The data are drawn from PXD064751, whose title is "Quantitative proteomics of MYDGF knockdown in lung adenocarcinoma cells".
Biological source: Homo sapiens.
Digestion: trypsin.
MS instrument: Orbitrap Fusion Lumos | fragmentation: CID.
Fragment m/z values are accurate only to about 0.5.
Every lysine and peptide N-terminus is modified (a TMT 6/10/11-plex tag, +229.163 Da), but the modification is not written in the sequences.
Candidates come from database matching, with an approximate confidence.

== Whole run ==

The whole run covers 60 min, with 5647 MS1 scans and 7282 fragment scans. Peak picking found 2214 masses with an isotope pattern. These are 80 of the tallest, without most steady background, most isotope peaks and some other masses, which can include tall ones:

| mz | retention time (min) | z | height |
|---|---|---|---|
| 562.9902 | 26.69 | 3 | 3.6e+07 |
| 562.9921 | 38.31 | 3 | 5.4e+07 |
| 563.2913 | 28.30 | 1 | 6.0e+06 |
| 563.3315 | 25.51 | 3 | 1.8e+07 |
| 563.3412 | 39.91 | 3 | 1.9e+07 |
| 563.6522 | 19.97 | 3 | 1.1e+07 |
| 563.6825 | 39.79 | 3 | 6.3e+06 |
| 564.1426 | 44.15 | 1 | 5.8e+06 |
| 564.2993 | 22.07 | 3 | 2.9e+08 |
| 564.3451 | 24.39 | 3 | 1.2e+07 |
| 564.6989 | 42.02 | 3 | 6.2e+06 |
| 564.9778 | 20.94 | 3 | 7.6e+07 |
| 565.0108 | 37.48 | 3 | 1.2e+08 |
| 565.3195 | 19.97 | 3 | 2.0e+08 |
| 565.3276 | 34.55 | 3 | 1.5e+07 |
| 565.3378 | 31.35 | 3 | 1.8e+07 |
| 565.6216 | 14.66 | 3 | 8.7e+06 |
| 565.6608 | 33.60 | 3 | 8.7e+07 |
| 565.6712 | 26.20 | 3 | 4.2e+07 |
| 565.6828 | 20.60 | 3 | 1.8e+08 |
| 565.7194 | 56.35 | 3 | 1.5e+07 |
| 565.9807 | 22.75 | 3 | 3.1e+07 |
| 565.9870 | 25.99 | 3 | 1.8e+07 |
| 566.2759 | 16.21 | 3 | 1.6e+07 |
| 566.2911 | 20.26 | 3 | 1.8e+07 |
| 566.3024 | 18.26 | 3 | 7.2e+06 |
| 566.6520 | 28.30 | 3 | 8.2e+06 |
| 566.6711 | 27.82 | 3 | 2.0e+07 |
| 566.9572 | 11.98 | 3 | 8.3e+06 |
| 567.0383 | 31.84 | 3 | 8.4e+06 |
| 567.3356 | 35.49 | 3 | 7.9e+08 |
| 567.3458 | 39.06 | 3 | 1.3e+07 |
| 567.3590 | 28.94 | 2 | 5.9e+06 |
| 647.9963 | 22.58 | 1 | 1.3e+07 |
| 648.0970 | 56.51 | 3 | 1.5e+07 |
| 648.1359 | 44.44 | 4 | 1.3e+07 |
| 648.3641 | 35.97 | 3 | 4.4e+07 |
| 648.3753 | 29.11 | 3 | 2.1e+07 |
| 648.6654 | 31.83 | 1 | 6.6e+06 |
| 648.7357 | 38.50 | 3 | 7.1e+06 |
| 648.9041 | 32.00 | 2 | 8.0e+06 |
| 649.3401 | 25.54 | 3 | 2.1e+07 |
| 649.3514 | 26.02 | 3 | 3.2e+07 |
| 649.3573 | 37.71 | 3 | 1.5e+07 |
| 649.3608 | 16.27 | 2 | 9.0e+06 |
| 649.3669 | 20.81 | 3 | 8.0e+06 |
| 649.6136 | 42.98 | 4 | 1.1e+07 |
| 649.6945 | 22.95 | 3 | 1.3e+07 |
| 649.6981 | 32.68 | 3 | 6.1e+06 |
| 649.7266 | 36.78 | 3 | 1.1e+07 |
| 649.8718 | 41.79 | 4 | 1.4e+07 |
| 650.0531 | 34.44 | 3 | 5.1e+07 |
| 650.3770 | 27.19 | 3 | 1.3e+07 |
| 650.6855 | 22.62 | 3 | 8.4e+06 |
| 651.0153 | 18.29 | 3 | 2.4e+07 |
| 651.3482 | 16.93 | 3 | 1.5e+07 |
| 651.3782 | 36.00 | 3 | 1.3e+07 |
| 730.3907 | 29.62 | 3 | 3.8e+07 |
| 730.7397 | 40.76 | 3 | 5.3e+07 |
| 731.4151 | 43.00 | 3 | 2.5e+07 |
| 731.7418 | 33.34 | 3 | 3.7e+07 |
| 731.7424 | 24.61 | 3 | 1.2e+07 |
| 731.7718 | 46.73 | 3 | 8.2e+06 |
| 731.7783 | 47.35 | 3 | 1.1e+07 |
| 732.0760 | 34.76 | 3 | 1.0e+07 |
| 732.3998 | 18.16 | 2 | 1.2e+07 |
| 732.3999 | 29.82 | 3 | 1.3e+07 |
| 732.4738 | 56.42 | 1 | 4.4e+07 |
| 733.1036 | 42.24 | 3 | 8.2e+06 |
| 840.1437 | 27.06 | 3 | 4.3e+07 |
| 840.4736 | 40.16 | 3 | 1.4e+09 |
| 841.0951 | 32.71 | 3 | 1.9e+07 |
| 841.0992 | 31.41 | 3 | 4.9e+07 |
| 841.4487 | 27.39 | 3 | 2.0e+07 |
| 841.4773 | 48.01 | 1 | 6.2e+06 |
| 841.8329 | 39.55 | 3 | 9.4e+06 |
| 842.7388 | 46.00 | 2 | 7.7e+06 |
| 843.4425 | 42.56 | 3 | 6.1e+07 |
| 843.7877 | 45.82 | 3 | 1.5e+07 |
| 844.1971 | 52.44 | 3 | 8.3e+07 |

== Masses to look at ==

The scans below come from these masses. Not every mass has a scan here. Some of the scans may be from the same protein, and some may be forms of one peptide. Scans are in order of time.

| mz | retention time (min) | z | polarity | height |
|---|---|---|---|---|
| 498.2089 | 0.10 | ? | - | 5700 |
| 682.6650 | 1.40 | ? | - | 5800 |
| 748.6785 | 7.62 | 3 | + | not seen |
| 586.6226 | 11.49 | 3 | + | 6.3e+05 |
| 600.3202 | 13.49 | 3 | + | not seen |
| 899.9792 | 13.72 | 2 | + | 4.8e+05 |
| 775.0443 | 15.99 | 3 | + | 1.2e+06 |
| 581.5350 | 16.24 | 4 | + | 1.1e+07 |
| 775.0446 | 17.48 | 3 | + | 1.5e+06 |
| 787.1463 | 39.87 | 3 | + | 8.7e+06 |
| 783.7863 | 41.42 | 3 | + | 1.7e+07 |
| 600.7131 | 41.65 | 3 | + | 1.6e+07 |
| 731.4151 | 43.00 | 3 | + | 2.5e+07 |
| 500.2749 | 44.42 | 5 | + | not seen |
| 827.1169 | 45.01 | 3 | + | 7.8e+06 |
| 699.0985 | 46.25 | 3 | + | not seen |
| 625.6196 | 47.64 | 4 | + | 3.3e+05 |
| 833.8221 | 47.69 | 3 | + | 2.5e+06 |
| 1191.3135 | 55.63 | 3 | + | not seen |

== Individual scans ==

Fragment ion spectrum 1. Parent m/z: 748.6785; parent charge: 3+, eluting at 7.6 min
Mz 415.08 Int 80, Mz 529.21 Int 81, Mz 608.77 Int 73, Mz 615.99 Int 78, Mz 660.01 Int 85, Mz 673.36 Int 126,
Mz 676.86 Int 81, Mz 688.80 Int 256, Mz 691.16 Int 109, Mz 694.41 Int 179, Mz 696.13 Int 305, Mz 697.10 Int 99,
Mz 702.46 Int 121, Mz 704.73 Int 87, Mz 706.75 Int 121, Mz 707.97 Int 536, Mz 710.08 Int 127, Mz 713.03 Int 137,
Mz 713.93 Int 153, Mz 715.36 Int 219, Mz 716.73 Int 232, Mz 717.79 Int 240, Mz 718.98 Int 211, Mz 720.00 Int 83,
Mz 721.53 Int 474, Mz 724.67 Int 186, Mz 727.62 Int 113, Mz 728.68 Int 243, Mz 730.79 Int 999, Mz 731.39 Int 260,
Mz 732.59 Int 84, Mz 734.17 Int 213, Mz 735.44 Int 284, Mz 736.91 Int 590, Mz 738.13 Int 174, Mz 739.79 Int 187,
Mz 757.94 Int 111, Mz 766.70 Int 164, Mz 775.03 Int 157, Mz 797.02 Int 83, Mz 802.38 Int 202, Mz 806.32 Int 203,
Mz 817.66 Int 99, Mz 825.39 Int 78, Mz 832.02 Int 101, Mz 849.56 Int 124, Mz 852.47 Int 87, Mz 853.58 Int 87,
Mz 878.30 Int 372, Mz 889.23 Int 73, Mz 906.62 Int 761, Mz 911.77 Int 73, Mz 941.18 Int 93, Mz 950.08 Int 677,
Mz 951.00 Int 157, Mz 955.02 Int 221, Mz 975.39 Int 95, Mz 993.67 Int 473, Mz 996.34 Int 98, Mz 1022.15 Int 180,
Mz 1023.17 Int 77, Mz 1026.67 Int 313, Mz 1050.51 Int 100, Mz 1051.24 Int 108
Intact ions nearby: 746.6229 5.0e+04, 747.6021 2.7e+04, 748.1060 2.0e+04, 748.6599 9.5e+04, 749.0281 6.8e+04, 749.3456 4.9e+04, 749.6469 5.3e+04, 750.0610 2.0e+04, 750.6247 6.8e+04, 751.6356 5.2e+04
Marked peaks: -
Match: unknown

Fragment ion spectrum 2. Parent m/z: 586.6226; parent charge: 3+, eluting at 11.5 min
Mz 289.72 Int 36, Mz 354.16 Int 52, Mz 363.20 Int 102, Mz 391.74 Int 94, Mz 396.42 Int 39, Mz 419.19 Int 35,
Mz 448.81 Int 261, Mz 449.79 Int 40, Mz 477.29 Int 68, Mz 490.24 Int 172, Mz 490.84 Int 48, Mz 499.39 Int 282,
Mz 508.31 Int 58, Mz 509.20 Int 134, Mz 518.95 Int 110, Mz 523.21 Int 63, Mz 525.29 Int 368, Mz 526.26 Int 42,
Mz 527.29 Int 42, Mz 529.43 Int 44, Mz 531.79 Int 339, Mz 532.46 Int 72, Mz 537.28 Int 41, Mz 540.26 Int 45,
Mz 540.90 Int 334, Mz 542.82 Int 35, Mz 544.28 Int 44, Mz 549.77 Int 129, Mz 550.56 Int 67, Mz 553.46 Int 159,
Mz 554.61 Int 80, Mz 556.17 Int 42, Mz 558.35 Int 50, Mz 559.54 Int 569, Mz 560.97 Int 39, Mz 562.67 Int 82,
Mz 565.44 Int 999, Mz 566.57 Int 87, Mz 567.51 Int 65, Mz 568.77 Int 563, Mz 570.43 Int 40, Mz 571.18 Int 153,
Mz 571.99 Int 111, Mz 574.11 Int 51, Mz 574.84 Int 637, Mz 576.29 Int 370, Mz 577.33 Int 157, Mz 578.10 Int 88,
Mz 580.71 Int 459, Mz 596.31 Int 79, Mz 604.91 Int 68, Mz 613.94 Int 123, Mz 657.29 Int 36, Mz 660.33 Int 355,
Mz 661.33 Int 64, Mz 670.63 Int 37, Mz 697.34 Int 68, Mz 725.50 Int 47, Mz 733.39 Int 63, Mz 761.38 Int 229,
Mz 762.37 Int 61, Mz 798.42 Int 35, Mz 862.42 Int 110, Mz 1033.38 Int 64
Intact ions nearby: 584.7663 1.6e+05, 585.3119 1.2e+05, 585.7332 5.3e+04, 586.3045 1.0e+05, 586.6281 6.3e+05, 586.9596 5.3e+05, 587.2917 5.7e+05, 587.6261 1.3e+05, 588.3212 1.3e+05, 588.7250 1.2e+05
Marked peaks: {"580.71": "parent-H2O+++", "576.29": "b10-H2O++", "660.33": "y6+", "540.90": "b9-H2O++", "499.39": "b8++", "448.81": "b7++", "761.38": "y7+", "490.24": "b8-H2O++", "571.18": "y5-H2O+", "509.20": "b3+ or y10-NH3++", "549.77": "b9++", "613.94": "b11++", "862.42": "y8+", "363.20": "b5++", "391.74": "b6++", "596.31": "b4+", "1033.38": "y10+", "762.37": "y7+ iso1", "725.50": "b5+", "419.19": "y3+"}
Match: AAHSEGNTTAGLD(-h2o)M(ox)R, probability 65%; alternatively AAHSEGNTT(-h2o)AGLDM(ox)R, probability 10%; alternatively AAHSEGNT(-h2o)TAGLDM(ox)R, probability 5%
These differ only in where the modification sits.

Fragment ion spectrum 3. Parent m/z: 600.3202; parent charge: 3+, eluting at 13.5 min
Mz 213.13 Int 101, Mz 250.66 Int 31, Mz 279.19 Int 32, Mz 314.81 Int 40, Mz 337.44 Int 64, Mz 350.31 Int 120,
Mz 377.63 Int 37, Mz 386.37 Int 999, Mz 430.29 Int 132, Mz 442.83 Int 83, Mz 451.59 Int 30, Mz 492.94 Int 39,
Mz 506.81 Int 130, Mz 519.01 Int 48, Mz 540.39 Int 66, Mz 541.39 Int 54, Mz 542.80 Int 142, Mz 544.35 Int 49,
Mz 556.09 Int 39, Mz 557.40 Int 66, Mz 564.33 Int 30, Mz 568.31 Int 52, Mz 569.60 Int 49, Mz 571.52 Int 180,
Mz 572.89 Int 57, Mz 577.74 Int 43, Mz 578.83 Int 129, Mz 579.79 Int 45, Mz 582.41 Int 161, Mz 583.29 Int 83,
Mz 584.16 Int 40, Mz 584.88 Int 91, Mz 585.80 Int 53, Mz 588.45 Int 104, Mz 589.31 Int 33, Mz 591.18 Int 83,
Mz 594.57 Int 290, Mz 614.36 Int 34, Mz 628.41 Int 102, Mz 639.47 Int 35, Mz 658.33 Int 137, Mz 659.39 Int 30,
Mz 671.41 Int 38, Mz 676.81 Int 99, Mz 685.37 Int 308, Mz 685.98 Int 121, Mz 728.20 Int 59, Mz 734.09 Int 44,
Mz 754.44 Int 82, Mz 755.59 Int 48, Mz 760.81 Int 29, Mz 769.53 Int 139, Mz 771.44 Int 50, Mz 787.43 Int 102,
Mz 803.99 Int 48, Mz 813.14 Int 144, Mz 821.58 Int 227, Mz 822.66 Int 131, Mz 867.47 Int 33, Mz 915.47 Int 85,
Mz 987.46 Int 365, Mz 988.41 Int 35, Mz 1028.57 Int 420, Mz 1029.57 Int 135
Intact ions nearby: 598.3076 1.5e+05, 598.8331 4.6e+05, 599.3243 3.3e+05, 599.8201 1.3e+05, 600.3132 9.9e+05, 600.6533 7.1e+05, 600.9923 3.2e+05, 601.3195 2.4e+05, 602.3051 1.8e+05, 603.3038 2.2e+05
Marked peaks: {"386.37": "b5++", "1028.57": "y9+", "685.37": "b10++", "594.57": "parent-H2O+++", "571.52": "b8++", "813.14": "b13++", "769.53": "b12++", "658.33": "y6+", "1029.57": "y9+ iso1", "430.29": "y4+", "506.81": "b7++", "787.43": "y7+", "628.41": "b9++ or a4+", "915.47": "y8+", "442.83": "b6++", "754.44": "b5-NH3+", "557.40": "b3+", "540.39": "b3-NH3+", "771.44": "b5+", "544.35": "y5+", "755.59": "b5-NH3+ iso1", "734.09": "b11++", "639.47": "b4-NH3+", "867.47": "b6-NH3+", "279.19": "b3++", "250.66": "b2++", "659.39": "y6+ iso1"}
Match: NRGVDLQENNPASR, probability 99%

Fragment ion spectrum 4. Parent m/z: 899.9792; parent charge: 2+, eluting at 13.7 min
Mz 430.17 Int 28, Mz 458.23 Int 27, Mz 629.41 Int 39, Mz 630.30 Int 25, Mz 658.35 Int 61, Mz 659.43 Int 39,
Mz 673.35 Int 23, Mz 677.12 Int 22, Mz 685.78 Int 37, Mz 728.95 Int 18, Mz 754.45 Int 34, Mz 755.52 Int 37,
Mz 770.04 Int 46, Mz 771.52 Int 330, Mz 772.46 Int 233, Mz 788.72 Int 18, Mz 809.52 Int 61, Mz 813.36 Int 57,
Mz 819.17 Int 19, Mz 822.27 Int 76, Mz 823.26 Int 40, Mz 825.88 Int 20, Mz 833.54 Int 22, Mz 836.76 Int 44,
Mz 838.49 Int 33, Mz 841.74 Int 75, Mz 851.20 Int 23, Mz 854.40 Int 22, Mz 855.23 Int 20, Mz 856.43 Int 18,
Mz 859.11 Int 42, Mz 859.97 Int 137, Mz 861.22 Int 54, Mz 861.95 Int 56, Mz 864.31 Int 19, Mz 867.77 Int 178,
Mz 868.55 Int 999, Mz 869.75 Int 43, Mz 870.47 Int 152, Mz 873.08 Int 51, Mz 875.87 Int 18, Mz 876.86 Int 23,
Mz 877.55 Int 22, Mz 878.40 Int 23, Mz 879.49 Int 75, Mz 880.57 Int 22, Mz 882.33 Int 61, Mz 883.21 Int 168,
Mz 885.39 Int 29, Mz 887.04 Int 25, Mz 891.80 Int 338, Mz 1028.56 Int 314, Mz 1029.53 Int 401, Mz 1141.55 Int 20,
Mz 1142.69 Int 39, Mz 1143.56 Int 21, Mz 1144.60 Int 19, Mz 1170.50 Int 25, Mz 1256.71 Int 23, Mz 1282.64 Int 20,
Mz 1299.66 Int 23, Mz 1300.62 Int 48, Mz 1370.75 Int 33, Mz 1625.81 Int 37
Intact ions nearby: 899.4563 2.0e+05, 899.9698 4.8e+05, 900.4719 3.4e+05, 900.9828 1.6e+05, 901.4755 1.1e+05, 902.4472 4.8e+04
Same neutral mass as scan 3, in a different charge state and at about the same time. The peaks in common include scan 3's b5+, y4+, y6+ and y9+.
Marked peaks: {"891.80": "parent-NH3++", "771.52": "b5+", "1028.56": "y9+", "867.77": "b6-NH3+", "658.35": "y6+", "754.45": "b5-NH3+", "430.17": "y4+", "458.23": "y8++", "1299.66": "y12+", "1282.64": "y12-NH3+", "1141.55": "b8+"}
Match: NRGVDLQENNPASR, probability 98%

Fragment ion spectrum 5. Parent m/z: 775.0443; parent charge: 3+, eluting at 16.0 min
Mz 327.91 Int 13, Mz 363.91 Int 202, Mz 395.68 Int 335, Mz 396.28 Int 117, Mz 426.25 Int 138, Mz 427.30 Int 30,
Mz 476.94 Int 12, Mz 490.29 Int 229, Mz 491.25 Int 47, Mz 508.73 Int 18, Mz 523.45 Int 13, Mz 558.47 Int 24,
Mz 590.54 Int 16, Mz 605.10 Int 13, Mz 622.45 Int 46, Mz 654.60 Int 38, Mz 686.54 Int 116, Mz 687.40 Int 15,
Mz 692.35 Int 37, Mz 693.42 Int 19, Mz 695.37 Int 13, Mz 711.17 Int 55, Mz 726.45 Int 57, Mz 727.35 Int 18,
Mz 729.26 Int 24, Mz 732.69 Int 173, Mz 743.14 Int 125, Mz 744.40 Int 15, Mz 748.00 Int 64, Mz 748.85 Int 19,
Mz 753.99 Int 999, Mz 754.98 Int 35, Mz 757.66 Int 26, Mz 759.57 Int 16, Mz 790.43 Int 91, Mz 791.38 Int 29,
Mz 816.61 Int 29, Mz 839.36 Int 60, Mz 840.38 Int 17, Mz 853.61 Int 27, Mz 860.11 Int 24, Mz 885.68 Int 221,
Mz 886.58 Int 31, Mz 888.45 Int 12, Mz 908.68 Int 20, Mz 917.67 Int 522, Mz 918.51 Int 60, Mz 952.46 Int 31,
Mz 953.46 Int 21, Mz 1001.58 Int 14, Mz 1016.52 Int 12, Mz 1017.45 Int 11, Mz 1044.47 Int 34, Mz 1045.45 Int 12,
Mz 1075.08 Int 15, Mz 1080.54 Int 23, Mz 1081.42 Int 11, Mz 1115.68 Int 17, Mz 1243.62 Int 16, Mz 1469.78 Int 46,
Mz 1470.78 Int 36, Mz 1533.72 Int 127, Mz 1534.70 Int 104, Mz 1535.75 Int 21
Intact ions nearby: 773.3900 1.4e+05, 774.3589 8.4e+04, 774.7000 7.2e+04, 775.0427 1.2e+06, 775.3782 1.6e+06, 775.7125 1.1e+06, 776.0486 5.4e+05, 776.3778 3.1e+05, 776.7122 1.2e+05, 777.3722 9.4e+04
Marked peaks: {"395.68": "b5++", "1533.72": "y13+", "743.14": "b11++", "686.54": "b10++", "1534.70": "y13+ iso1", "790.43": "b5+", "839.36": "y7+", "622.45": "b9++", "654.60": "y11++", "952.46": "y8+", "791.38": "b5+ iso1", "558.47": "b8++", "1080.54": "y9+", "953.46": "y8+ iso1", "840.38": "y7+ iso1", "1243.62": "b9+", "1081.42": "y9+ iso1"}
Match: RAM(ox)ADPEVQQIM(diox)SDPAMR, probability 20%; alternatively RAM(ox)ADPEVQQIMSDPAM(diox)R, probability 15%
These differ only in where the modification sits.

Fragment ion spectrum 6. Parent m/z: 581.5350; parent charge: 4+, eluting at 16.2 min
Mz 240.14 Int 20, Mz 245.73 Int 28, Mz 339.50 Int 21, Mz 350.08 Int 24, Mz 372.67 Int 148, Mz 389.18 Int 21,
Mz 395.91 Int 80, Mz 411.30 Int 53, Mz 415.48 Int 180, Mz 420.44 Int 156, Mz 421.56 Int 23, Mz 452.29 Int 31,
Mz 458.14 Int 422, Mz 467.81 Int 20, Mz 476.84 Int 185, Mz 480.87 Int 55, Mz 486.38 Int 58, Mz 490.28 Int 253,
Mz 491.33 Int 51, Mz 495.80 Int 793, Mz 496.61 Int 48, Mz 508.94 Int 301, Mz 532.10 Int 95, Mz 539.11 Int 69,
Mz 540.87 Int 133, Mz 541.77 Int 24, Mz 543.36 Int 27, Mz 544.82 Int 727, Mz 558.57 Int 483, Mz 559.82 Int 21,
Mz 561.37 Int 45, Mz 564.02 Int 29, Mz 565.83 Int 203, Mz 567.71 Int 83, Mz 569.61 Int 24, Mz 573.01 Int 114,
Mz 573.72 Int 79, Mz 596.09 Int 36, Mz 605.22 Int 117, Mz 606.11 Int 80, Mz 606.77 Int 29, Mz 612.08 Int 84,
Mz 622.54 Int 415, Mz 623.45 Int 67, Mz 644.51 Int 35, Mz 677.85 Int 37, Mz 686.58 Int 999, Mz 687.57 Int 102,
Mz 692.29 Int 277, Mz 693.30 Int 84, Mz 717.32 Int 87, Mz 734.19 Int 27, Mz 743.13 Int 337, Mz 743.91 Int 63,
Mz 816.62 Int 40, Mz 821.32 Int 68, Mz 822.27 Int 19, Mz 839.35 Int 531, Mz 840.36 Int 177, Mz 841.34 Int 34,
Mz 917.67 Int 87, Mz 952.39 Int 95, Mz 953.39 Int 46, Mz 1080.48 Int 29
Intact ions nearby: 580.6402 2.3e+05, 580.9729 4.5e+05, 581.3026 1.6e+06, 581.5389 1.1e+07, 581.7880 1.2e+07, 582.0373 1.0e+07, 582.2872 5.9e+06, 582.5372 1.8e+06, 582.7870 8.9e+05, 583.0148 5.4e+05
Marked peaks: {"686.58": "b10++", "839.35": "y7+", "558.57": "b8++", "622.54": "b9++", "743.13": "b11++", "508.94": "b7++", "476.84": "y8++", "840.36": "y7+ iso1", "420.44": "y7++", "540.87": "y9++", "605.22": "y10++", "952.39": "y8+", "821.32": "y7-H2O+", "953.39": "y8+ iso1", "1080.48": "y9+", "822.27": "y7-H2O+ iso1"}
Match: RAM(ox)ADPEVQQIMSDPAM(diox)R, probability 20%; alternatively RAM(ox)ADPEVQQIM(diox)SDPAMR, probability 20%
These differ only in where the modification sits.

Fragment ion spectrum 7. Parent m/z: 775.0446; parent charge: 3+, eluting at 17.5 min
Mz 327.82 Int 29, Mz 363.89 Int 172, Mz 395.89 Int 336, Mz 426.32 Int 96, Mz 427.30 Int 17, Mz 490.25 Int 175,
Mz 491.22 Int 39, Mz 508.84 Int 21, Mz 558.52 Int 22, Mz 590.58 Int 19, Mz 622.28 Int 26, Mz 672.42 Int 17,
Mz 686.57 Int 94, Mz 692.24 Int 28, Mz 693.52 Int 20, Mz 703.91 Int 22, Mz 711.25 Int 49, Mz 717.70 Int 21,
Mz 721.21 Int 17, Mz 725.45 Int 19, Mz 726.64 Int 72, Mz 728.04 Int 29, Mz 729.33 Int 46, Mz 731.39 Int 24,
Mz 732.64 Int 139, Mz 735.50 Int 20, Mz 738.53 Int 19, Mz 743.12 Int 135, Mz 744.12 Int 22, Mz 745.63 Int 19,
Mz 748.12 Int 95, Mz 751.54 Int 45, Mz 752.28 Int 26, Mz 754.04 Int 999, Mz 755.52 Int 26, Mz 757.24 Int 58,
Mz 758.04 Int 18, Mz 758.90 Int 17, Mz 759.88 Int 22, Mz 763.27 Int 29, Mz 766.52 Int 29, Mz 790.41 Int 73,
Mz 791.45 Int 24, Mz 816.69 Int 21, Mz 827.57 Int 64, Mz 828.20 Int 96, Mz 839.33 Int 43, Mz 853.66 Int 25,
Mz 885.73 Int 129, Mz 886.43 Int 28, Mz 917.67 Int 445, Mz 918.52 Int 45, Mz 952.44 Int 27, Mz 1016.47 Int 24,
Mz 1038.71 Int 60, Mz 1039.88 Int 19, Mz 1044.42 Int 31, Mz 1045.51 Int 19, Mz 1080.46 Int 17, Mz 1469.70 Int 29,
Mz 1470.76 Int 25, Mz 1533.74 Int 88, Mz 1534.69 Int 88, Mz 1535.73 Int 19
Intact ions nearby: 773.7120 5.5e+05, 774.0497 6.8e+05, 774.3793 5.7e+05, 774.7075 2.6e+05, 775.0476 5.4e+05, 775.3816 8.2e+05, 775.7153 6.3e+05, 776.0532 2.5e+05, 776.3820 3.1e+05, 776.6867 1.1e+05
Marked peaks: {"395.89": "b5++", "743.12": "b11++", "686.57": "b10++", "1533.74": "y13+", "1534.69": "y13+ iso1", "790.41": "b5+", "839.33": "y7+", "952.44": "y8+", "622.28": "b9++", "1016.47": "b7+", "791.45": "b5+ iso1", "558.52": "b8++", "508.84": "b7++", "1080.46": "y9+"}
Match: RAM(ox)ADPEVQQIMSDPAM(diox)R, probability 20%; alternatively RAM(ox)ADPEVQQIM(diox)SDPAMR, probability 20%
These differ only in where the modification sits.

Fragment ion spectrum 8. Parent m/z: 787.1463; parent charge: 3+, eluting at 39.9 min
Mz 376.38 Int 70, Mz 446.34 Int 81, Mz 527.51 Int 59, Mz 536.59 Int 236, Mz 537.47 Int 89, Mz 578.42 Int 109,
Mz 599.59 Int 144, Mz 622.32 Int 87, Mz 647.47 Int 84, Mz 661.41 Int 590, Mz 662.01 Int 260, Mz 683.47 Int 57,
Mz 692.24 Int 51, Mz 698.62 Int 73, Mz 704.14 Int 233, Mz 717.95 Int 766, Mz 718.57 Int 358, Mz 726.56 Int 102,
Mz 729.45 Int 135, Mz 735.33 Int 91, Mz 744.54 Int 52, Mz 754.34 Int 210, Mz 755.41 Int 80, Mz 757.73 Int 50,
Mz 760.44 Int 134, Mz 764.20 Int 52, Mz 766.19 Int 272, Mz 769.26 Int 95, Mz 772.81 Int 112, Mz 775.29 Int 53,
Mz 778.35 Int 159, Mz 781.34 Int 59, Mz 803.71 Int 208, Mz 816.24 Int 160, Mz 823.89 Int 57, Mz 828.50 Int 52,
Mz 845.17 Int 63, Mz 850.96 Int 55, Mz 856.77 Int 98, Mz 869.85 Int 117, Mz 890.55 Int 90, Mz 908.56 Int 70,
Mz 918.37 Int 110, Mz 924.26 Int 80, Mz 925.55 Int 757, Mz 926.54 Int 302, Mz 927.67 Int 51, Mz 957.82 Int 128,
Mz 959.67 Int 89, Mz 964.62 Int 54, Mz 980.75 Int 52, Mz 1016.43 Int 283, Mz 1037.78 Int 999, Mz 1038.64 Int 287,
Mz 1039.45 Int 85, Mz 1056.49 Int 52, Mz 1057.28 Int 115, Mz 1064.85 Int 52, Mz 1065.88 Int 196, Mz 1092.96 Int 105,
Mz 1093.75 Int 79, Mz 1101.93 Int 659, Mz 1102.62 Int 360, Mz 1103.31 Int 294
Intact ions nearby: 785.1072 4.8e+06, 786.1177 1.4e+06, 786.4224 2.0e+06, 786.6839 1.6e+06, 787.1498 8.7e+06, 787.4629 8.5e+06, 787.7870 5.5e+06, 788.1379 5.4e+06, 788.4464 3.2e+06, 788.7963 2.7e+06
Marked peaks: {"717.95": "b10++", "925.55": "y9+", "661.41": "b9++", "926.54": "y9+ iso1", "1016.43": "y18++", "754.34": "b6+", "803.71": "y13++", "816.24": "b12++", "729.45": "y7+", "957.82": "b15++", "959.67": "y17++", "446.34": "y4+", "755.41": "b6+ iso1", "698.62": "y11++", "908.56": "y9-NH3+", "781.34": "parent-H2O+++", "683.47": "b5+", "964.62": "b8+", "1064.85": "b17++", "828.50": "y8+"}
Match: VLD(-h2o)SGAPIKIPVGPETLGR, probability 55%; alternatively VLDS(-h2o)GAPIKIPVGPETLGR, probability 30%
These differ only in where the modification sits.

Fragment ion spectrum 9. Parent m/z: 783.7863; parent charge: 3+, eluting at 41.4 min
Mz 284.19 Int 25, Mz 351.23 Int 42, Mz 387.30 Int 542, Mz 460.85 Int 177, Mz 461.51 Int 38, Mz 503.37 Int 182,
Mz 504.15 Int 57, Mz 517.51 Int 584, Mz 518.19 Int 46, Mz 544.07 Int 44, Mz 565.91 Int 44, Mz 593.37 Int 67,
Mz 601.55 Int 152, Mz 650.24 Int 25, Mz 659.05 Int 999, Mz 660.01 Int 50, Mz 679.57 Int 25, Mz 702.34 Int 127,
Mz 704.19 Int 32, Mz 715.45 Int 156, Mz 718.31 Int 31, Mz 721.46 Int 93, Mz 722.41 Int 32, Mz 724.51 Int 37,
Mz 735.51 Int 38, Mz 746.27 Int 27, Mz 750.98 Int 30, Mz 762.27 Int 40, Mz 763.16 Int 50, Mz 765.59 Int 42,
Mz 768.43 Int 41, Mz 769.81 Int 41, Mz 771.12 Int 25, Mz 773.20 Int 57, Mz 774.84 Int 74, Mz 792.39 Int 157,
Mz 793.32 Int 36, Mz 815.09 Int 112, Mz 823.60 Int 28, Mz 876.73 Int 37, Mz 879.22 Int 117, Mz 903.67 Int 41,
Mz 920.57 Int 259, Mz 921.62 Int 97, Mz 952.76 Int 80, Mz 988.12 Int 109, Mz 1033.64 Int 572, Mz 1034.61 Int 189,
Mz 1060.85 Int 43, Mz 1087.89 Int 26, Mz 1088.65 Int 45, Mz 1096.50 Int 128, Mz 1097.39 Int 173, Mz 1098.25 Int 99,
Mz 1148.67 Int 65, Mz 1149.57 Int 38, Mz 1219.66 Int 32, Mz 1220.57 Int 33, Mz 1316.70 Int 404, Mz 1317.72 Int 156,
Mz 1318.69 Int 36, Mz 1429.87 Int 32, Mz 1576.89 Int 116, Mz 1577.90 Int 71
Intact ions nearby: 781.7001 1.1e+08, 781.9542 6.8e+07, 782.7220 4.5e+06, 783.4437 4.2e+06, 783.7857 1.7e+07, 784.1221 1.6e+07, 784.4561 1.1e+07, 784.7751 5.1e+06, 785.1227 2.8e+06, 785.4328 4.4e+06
Marked peaks: {"659.05": "y12++ or b8++", "517.51": "y9++ or b5++", "1033.64": "y9+ or b5+", "387.30": "b3++", "1316.70": "y12+ or b8+", "920.57": "b4+ or y8+", "460.85": "y8++ or b4++", "792.39": "y7+", "715.45": "y13++ or b9++", "601.55": "b7++ or y11-H2O++", "879.22": "b12++", "1576.89": "y14+", "815.09": "b11++", "988.12": "b14++", "721.46": "y6+", "952.76": "b13++", "1577.90": "y14+ iso1", "593.37": "y5+", "1148.67": "y10+", "1149.57": "y10+ iso1", "793.32": "y7+ iso1", "722.41": "y6+ iso1", "1219.66": "y11+"}
Match: AKDFLPADIQAQFAISR, probability 99%

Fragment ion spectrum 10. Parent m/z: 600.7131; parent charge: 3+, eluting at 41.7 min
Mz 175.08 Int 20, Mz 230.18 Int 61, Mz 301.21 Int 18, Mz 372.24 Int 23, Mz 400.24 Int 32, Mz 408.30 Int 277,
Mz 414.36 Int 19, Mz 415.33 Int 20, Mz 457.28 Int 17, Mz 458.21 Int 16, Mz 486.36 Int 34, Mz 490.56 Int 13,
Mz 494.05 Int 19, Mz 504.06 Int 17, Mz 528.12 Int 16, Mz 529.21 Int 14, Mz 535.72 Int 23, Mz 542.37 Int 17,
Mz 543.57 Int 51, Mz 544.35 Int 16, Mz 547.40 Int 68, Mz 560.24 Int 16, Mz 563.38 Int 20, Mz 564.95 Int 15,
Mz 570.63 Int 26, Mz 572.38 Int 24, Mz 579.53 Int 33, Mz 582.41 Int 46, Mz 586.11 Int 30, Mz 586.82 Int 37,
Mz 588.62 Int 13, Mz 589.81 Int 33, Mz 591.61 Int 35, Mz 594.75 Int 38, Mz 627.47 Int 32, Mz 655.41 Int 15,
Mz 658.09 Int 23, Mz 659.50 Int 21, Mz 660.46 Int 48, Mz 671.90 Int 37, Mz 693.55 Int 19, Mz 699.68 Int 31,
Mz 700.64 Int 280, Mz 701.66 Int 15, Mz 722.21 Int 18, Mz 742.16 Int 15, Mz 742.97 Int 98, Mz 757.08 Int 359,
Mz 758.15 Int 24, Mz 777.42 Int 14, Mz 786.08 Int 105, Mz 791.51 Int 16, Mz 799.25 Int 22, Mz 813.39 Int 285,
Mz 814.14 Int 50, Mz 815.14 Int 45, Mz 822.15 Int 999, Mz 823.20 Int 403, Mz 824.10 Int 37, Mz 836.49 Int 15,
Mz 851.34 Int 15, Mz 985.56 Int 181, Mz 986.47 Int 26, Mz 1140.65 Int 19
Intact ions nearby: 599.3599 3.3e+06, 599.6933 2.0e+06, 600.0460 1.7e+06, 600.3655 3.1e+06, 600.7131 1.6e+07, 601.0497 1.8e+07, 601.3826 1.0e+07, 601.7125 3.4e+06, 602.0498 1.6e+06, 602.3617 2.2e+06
Marked peaks: {"757.08": "b10++", "813.39": "b11++", "700.64": "b9++", "408.30": "y5++", "985.56": "b7+", "547.40": "b3+", "660.46": "b4+", "671.90": "b8++", "627.47": "y9++", "400.24": "b2+", "986.47": "b7+ iso1", "372.24": "a2+", "175.08": "y1+"}
Match: GLFIIDD(-h2o)KGILR, probability 60%; alternatively GLFIID(-h2o)DKGILR, probability 30%
These differ only in where the modification sits.

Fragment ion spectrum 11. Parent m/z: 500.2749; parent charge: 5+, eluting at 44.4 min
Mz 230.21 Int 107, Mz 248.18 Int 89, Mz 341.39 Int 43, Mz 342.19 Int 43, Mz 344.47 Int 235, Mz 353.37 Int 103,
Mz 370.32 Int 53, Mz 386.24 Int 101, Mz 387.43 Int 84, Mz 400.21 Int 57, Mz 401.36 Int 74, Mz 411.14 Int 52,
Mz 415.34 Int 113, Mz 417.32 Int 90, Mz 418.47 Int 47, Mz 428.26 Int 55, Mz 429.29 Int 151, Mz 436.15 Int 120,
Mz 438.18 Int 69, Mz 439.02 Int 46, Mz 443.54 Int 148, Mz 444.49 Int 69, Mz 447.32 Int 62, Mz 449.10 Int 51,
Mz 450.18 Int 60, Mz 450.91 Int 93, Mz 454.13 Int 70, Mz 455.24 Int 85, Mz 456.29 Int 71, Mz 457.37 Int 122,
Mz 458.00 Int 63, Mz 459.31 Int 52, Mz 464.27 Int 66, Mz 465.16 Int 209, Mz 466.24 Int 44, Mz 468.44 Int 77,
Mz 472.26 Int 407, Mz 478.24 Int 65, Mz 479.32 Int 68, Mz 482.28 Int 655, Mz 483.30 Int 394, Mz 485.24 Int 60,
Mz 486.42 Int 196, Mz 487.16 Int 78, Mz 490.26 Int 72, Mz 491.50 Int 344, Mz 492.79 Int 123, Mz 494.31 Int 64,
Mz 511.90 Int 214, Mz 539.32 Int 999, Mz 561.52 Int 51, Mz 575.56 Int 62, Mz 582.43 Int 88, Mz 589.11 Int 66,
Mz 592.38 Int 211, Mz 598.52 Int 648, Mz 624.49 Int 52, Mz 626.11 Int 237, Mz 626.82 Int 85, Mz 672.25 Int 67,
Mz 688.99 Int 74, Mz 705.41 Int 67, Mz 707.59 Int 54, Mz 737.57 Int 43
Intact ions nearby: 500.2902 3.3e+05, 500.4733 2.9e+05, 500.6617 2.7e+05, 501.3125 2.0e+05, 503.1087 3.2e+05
Marked peaks: {"539.32": "b7++", "598.52": "y14+++", "472.26": "b2-H2O+", "626.11": "y9++", "511.90": "y7++", "415.34": "y2-H2O+", "490.26": "b2+", "705.41": "b4+"}
Match: FLSQPFQVAEVFTGHM(ox)GK, probability 90%

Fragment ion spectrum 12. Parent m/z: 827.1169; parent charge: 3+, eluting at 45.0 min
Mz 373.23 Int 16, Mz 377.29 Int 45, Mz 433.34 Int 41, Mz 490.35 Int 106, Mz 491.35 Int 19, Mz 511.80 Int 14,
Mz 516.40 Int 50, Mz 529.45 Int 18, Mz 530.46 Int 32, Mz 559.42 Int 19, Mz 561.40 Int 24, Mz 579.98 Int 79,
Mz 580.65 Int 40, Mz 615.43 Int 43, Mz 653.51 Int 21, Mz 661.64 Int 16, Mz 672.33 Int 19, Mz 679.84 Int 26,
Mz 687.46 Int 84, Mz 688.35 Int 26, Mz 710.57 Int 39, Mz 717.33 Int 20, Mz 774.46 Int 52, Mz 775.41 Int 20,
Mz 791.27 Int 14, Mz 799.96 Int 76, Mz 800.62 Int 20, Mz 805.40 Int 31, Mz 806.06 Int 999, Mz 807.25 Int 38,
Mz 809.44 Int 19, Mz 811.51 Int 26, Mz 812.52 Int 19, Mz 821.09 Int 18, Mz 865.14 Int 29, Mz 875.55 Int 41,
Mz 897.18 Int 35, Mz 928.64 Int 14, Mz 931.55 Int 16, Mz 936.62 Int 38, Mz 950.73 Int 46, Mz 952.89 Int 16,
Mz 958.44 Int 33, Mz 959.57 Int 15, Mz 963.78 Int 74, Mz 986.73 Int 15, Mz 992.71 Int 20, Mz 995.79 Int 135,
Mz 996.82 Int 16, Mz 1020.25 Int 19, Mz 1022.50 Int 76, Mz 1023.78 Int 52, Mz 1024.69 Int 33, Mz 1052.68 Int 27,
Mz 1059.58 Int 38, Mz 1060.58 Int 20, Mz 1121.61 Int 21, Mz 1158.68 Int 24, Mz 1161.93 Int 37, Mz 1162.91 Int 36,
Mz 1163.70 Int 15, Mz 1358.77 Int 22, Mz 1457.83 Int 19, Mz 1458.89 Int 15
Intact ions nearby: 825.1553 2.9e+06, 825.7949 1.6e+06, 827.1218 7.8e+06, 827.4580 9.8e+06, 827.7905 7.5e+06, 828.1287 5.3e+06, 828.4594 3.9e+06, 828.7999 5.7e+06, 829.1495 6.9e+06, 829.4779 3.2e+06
Marked peaks: {"995.79": "y16++", "490.35": "b2+", "687.46": "b4+", "1022.50": "y7+", "774.46": "y5+", "950.73": "b15++", "377.29": "b1+", "615.43": "b9++", "433.34": "y2+", "875.55": "y6+", "1059.58": "b7+", "897.18": "y14++", "688.35": "b4+ iso1", "679.84": "b10++", "561.40": "y8++", "1158.68": "b8+", "1358.77": "b10+", "1121.61": "y8+", "1060.58": "b7+ iso1", "775.41": "y5+ iso1", "559.42": "b3+", "491.35": "b2+ iso1", "1457.83": "b11+", "931.55": "b6+", "1458.89": "b11+ iso1"}
Match: FLS(-h2o)QPFQVAEVFTGHM(ox)GK, probability 85%

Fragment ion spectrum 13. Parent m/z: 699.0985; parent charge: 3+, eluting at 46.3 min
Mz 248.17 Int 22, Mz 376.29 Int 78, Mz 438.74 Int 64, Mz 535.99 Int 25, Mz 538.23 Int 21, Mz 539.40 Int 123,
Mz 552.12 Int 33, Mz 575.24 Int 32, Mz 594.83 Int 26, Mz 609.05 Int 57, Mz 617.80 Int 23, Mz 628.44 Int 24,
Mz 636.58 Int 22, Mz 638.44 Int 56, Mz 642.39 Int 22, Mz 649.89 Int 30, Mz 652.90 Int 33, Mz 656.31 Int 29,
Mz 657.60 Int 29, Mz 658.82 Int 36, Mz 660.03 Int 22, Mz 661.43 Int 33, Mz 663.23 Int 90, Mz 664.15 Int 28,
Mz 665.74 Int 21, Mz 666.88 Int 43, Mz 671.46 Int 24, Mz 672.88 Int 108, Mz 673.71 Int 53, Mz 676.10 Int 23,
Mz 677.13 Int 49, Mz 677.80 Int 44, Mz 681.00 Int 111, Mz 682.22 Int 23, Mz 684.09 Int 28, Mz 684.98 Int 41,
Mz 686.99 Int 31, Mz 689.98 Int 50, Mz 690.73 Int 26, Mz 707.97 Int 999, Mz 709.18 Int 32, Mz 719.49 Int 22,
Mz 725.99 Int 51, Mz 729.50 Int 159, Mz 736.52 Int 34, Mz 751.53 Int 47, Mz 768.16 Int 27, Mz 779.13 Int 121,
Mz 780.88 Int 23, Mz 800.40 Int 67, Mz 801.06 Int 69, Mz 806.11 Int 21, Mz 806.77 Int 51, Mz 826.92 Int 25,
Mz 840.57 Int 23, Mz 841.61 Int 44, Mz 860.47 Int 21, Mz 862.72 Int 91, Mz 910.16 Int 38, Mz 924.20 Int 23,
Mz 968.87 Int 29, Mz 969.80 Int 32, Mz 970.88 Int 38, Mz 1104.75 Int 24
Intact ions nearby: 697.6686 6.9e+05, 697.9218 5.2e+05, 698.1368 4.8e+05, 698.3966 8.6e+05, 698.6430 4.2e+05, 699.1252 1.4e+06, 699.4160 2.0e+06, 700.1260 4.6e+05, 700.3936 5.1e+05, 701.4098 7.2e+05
Marked peaks: {"729.50": "b10++", "539.40": "y2+", "779.13": "b11++", "672.88": "b9++", "862.72": "y5-NH3+", "638.44": "y3+", "751.53": "y4+"}
Match: LRYVDQVLQLVYK, probability 99%

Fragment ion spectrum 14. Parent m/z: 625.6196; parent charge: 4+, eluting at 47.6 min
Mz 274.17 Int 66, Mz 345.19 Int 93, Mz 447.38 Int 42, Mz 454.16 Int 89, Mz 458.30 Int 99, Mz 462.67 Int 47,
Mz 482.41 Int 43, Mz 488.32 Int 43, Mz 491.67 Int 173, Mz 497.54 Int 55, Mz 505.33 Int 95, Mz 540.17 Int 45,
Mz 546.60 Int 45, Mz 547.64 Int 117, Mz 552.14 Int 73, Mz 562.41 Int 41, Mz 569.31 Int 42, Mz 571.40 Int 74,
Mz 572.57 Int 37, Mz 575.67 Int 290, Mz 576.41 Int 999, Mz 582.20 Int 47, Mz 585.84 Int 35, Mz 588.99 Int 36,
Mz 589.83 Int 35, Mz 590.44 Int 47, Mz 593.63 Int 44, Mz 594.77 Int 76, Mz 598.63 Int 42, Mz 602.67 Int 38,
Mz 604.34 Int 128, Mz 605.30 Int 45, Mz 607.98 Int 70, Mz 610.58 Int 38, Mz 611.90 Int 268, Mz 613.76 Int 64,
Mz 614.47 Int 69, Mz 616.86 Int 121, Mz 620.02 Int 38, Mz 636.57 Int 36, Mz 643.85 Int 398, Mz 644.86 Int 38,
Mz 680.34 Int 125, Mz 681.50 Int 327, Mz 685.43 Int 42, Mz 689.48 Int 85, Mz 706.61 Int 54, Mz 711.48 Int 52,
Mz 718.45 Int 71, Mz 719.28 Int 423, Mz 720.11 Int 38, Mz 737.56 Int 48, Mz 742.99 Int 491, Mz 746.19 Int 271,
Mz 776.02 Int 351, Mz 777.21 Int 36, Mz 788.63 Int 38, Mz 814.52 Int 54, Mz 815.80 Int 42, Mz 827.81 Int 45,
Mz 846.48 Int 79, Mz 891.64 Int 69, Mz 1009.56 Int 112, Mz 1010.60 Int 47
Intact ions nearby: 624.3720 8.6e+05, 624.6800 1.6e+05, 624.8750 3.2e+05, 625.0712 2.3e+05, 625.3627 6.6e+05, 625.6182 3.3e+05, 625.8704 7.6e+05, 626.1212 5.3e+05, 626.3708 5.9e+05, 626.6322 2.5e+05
Marked peaks: {"746.19": "b10++", "680.34": "b9-H2O++", "1009.56": "y8+", "458.30": "y4+", "505.33": "y8++", "345.19": "y3+", "689.48": "b9++", "846.48": "y7+", "571.40": "y5+", "718.45": "y6+", "891.64": "b12++", "274.17": "y2+", "1010.60": "y8+ iso1", "572.57": "y5+ iso1"}
Match: KVAIDASM(ox)SIYQFLIAVR, probability 99%

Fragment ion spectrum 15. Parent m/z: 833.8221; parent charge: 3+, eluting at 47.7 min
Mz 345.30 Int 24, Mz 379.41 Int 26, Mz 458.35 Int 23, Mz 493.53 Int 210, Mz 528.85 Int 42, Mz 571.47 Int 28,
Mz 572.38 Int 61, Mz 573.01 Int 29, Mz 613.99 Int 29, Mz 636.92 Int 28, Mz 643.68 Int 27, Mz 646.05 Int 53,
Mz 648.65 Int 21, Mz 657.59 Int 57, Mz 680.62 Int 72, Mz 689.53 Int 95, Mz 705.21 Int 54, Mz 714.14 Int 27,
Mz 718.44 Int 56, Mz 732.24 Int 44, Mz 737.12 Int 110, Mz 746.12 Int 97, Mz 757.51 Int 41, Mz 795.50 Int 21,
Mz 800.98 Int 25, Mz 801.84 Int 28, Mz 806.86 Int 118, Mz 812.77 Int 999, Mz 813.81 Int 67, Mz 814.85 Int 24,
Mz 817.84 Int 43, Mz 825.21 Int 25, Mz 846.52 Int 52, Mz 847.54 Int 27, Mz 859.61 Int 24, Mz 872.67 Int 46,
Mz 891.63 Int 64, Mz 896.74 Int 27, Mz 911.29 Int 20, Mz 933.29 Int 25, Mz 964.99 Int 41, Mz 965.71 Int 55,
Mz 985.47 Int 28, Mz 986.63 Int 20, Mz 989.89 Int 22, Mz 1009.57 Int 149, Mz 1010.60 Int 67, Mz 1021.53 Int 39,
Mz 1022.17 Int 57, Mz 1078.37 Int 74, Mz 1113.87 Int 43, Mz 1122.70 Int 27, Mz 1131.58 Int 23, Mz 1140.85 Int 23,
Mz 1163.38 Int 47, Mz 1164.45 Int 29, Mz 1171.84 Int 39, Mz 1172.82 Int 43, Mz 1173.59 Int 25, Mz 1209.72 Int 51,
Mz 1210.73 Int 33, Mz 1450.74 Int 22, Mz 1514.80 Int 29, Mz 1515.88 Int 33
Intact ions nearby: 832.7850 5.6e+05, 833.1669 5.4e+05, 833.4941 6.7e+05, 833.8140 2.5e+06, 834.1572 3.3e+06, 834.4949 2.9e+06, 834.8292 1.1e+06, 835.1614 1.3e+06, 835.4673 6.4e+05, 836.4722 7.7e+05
Same neutral mass as scan 14, at another charge and at about the same time. The peaks in common include that scan's b10++, b12++, y3+, y4+, y5+, y6+, y7+ and y8+.
Marked peaks: {"493.53": "b5++", "1009.57": "y8+", "806.86": "y14-NH3++ or y14-H2O++", "737.12": "b10-H2O++", "746.12": "b10++", "689.53": "b9++", "1010.60": "y8+ iso1", "891.63": "b12++", "718.44": "y6+", "846.52": "y7+", "1209.72": "y10+", "1163.38": "b17++", "1113.87": "b16++", "757.51": "b3+", "964.99": "b13++", "1021.53": "b14++", "1515.88": "y13+ iso1", "1210.73": "y10+ iso1", "1514.80": "y13+", "571.47": "y5+", "847.54": "y7+ iso1", "1122.70": "y9+", "345.30": "y3+", "458.35": "y4+"}
Match: KVAIDASM(ox)SIYQFLIAVR, probability 99%

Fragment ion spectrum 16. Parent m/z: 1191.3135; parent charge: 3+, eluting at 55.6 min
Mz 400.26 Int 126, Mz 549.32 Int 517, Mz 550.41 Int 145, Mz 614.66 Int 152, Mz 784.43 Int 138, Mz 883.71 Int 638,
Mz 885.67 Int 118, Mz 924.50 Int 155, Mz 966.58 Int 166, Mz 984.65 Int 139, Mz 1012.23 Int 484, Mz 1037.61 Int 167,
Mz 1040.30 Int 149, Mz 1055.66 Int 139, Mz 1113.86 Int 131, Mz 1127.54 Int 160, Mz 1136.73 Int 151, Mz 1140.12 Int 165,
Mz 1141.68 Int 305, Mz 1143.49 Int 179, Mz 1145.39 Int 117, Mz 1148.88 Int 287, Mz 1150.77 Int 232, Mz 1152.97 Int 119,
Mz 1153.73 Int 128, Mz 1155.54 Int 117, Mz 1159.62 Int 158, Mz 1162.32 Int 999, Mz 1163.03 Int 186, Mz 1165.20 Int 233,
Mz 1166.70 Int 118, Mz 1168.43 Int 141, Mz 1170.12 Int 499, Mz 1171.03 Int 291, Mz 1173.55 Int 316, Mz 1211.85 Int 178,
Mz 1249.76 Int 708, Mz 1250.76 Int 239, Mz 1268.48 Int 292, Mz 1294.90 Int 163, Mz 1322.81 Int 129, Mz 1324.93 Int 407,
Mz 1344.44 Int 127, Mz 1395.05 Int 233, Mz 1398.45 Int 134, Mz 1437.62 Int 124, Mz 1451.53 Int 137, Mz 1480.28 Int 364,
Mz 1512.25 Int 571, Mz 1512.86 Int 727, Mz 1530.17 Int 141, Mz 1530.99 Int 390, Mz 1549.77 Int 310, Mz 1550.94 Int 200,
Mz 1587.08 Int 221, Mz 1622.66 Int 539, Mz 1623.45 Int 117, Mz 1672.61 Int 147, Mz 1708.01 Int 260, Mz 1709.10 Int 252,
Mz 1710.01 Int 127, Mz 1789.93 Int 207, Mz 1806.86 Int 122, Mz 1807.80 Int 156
Marked peaks: {"1162.32": "b19++", "1249.76": "y10+", "883.71": "b14++", "1512.25": "b25++", "1622.66": "y28++", "549.32": "y4+", "1012.23": "b16++", "1324.93": "b22++", "1549.77": "y13+", "1268.48": "b21++", "1250.76": "y10+ iso1", "1395.05": "y23++", "1150.77": "y9+", "1587.08": "y27++", "1789.93": "y15-NH3+", "1550.94": "y13+ iso1", "1211.85": "b20++", "1037.61": "y8+", "966.58": "b8-H2O+", "1294.90": "y21++", "1807.80": "y15+ iso1", "924.50": "y7+", "550.41": "y4+ iso1", "1530.17": "y26++", "1055.66": "b9+", "984.65": "b8+", "784.43": "b6+", "1451.53": "y24++", "1398.45": "b23++", "1344.44": "y22++", "400.26": "b2+", "1806.86": "y15+", "885.67": "b7+", "1166.70": "b10-H2O+"}
Match: VALTGLTVAEYFRDQEGQDVLLFIDNIFR, probability 99%

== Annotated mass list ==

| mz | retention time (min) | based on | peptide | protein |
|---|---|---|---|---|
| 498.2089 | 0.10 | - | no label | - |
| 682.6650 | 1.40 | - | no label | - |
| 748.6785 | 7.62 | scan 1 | no label | - |
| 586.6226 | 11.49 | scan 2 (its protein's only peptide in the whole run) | AAHSEGNTTAGLD(-h2o)M(ox)R (uncertain) | CCT2, if the peptide is right (rests on one peptide) |
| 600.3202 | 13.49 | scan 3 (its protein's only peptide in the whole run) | NRGVDLQENNPASR | RAB5C (rests on one peptide) |
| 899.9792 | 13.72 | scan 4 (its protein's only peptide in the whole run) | NRGVDLQENNPASR | RAB5C (rests on one peptide) |
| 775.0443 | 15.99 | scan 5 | RAM(ox)ADPEVQQIM(diox)SDPAMR (only a guess) | STIP1, if the peptide is right |
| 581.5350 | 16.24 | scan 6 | RAM(ox)ADPEVQQIMSDPAM(diox)R (only a guess) | STIP1, if the peptide is right |
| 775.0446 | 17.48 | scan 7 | RAM(ox)ADPEVQQIMSDPAM(diox)R (only a guess) | STIP1, if the peptide is right |
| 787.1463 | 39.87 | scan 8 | VLD(-h2o)SGAPIKIPVGPETLGR (site uncertain) | ATP5F1B |
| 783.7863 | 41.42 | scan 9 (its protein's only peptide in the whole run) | AKDFLPADIQAQFAISR | SNX8 (rests on one peptide) |
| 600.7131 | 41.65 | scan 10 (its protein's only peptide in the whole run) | GLFIIDD(-h2o)KGILR (site uncertain) | PRDX1 (or a close relative) (rests on one peptide) |
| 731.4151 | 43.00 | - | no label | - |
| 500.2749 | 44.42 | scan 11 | FLSQPFQVAEVFTGHM(ox)GK | ATP5F1B |
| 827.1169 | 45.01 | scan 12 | FLS(-h2o)QPFQVAEVFTGHM(ox)GK | ATP5F1B |
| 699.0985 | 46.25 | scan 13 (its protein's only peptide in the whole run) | LRYVDQVLQLVYK | IGF2R (rests on one peptide) |
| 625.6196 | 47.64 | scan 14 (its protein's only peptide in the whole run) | KVAIDASM(ox)SIYQFLIAVR | FEN1 (rests on one peptide) |
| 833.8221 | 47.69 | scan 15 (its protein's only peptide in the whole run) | KVAIDASM(ox)SIYQFLIAVR | FEN1 (rests on one peptide) |
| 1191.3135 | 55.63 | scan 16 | VALTGLTVAEYFRDQEGQDVLLFIDNIFR | ATP5F1B |

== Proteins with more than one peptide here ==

- Scans 8, 11, 12 and 16: 3 peptides of ATP synthase F(1) complex subunit beta, mitochondrial (ATP5F1B, P06576). These scans cover residues 125-143, 282-310 and 463-480 of its 529 residues.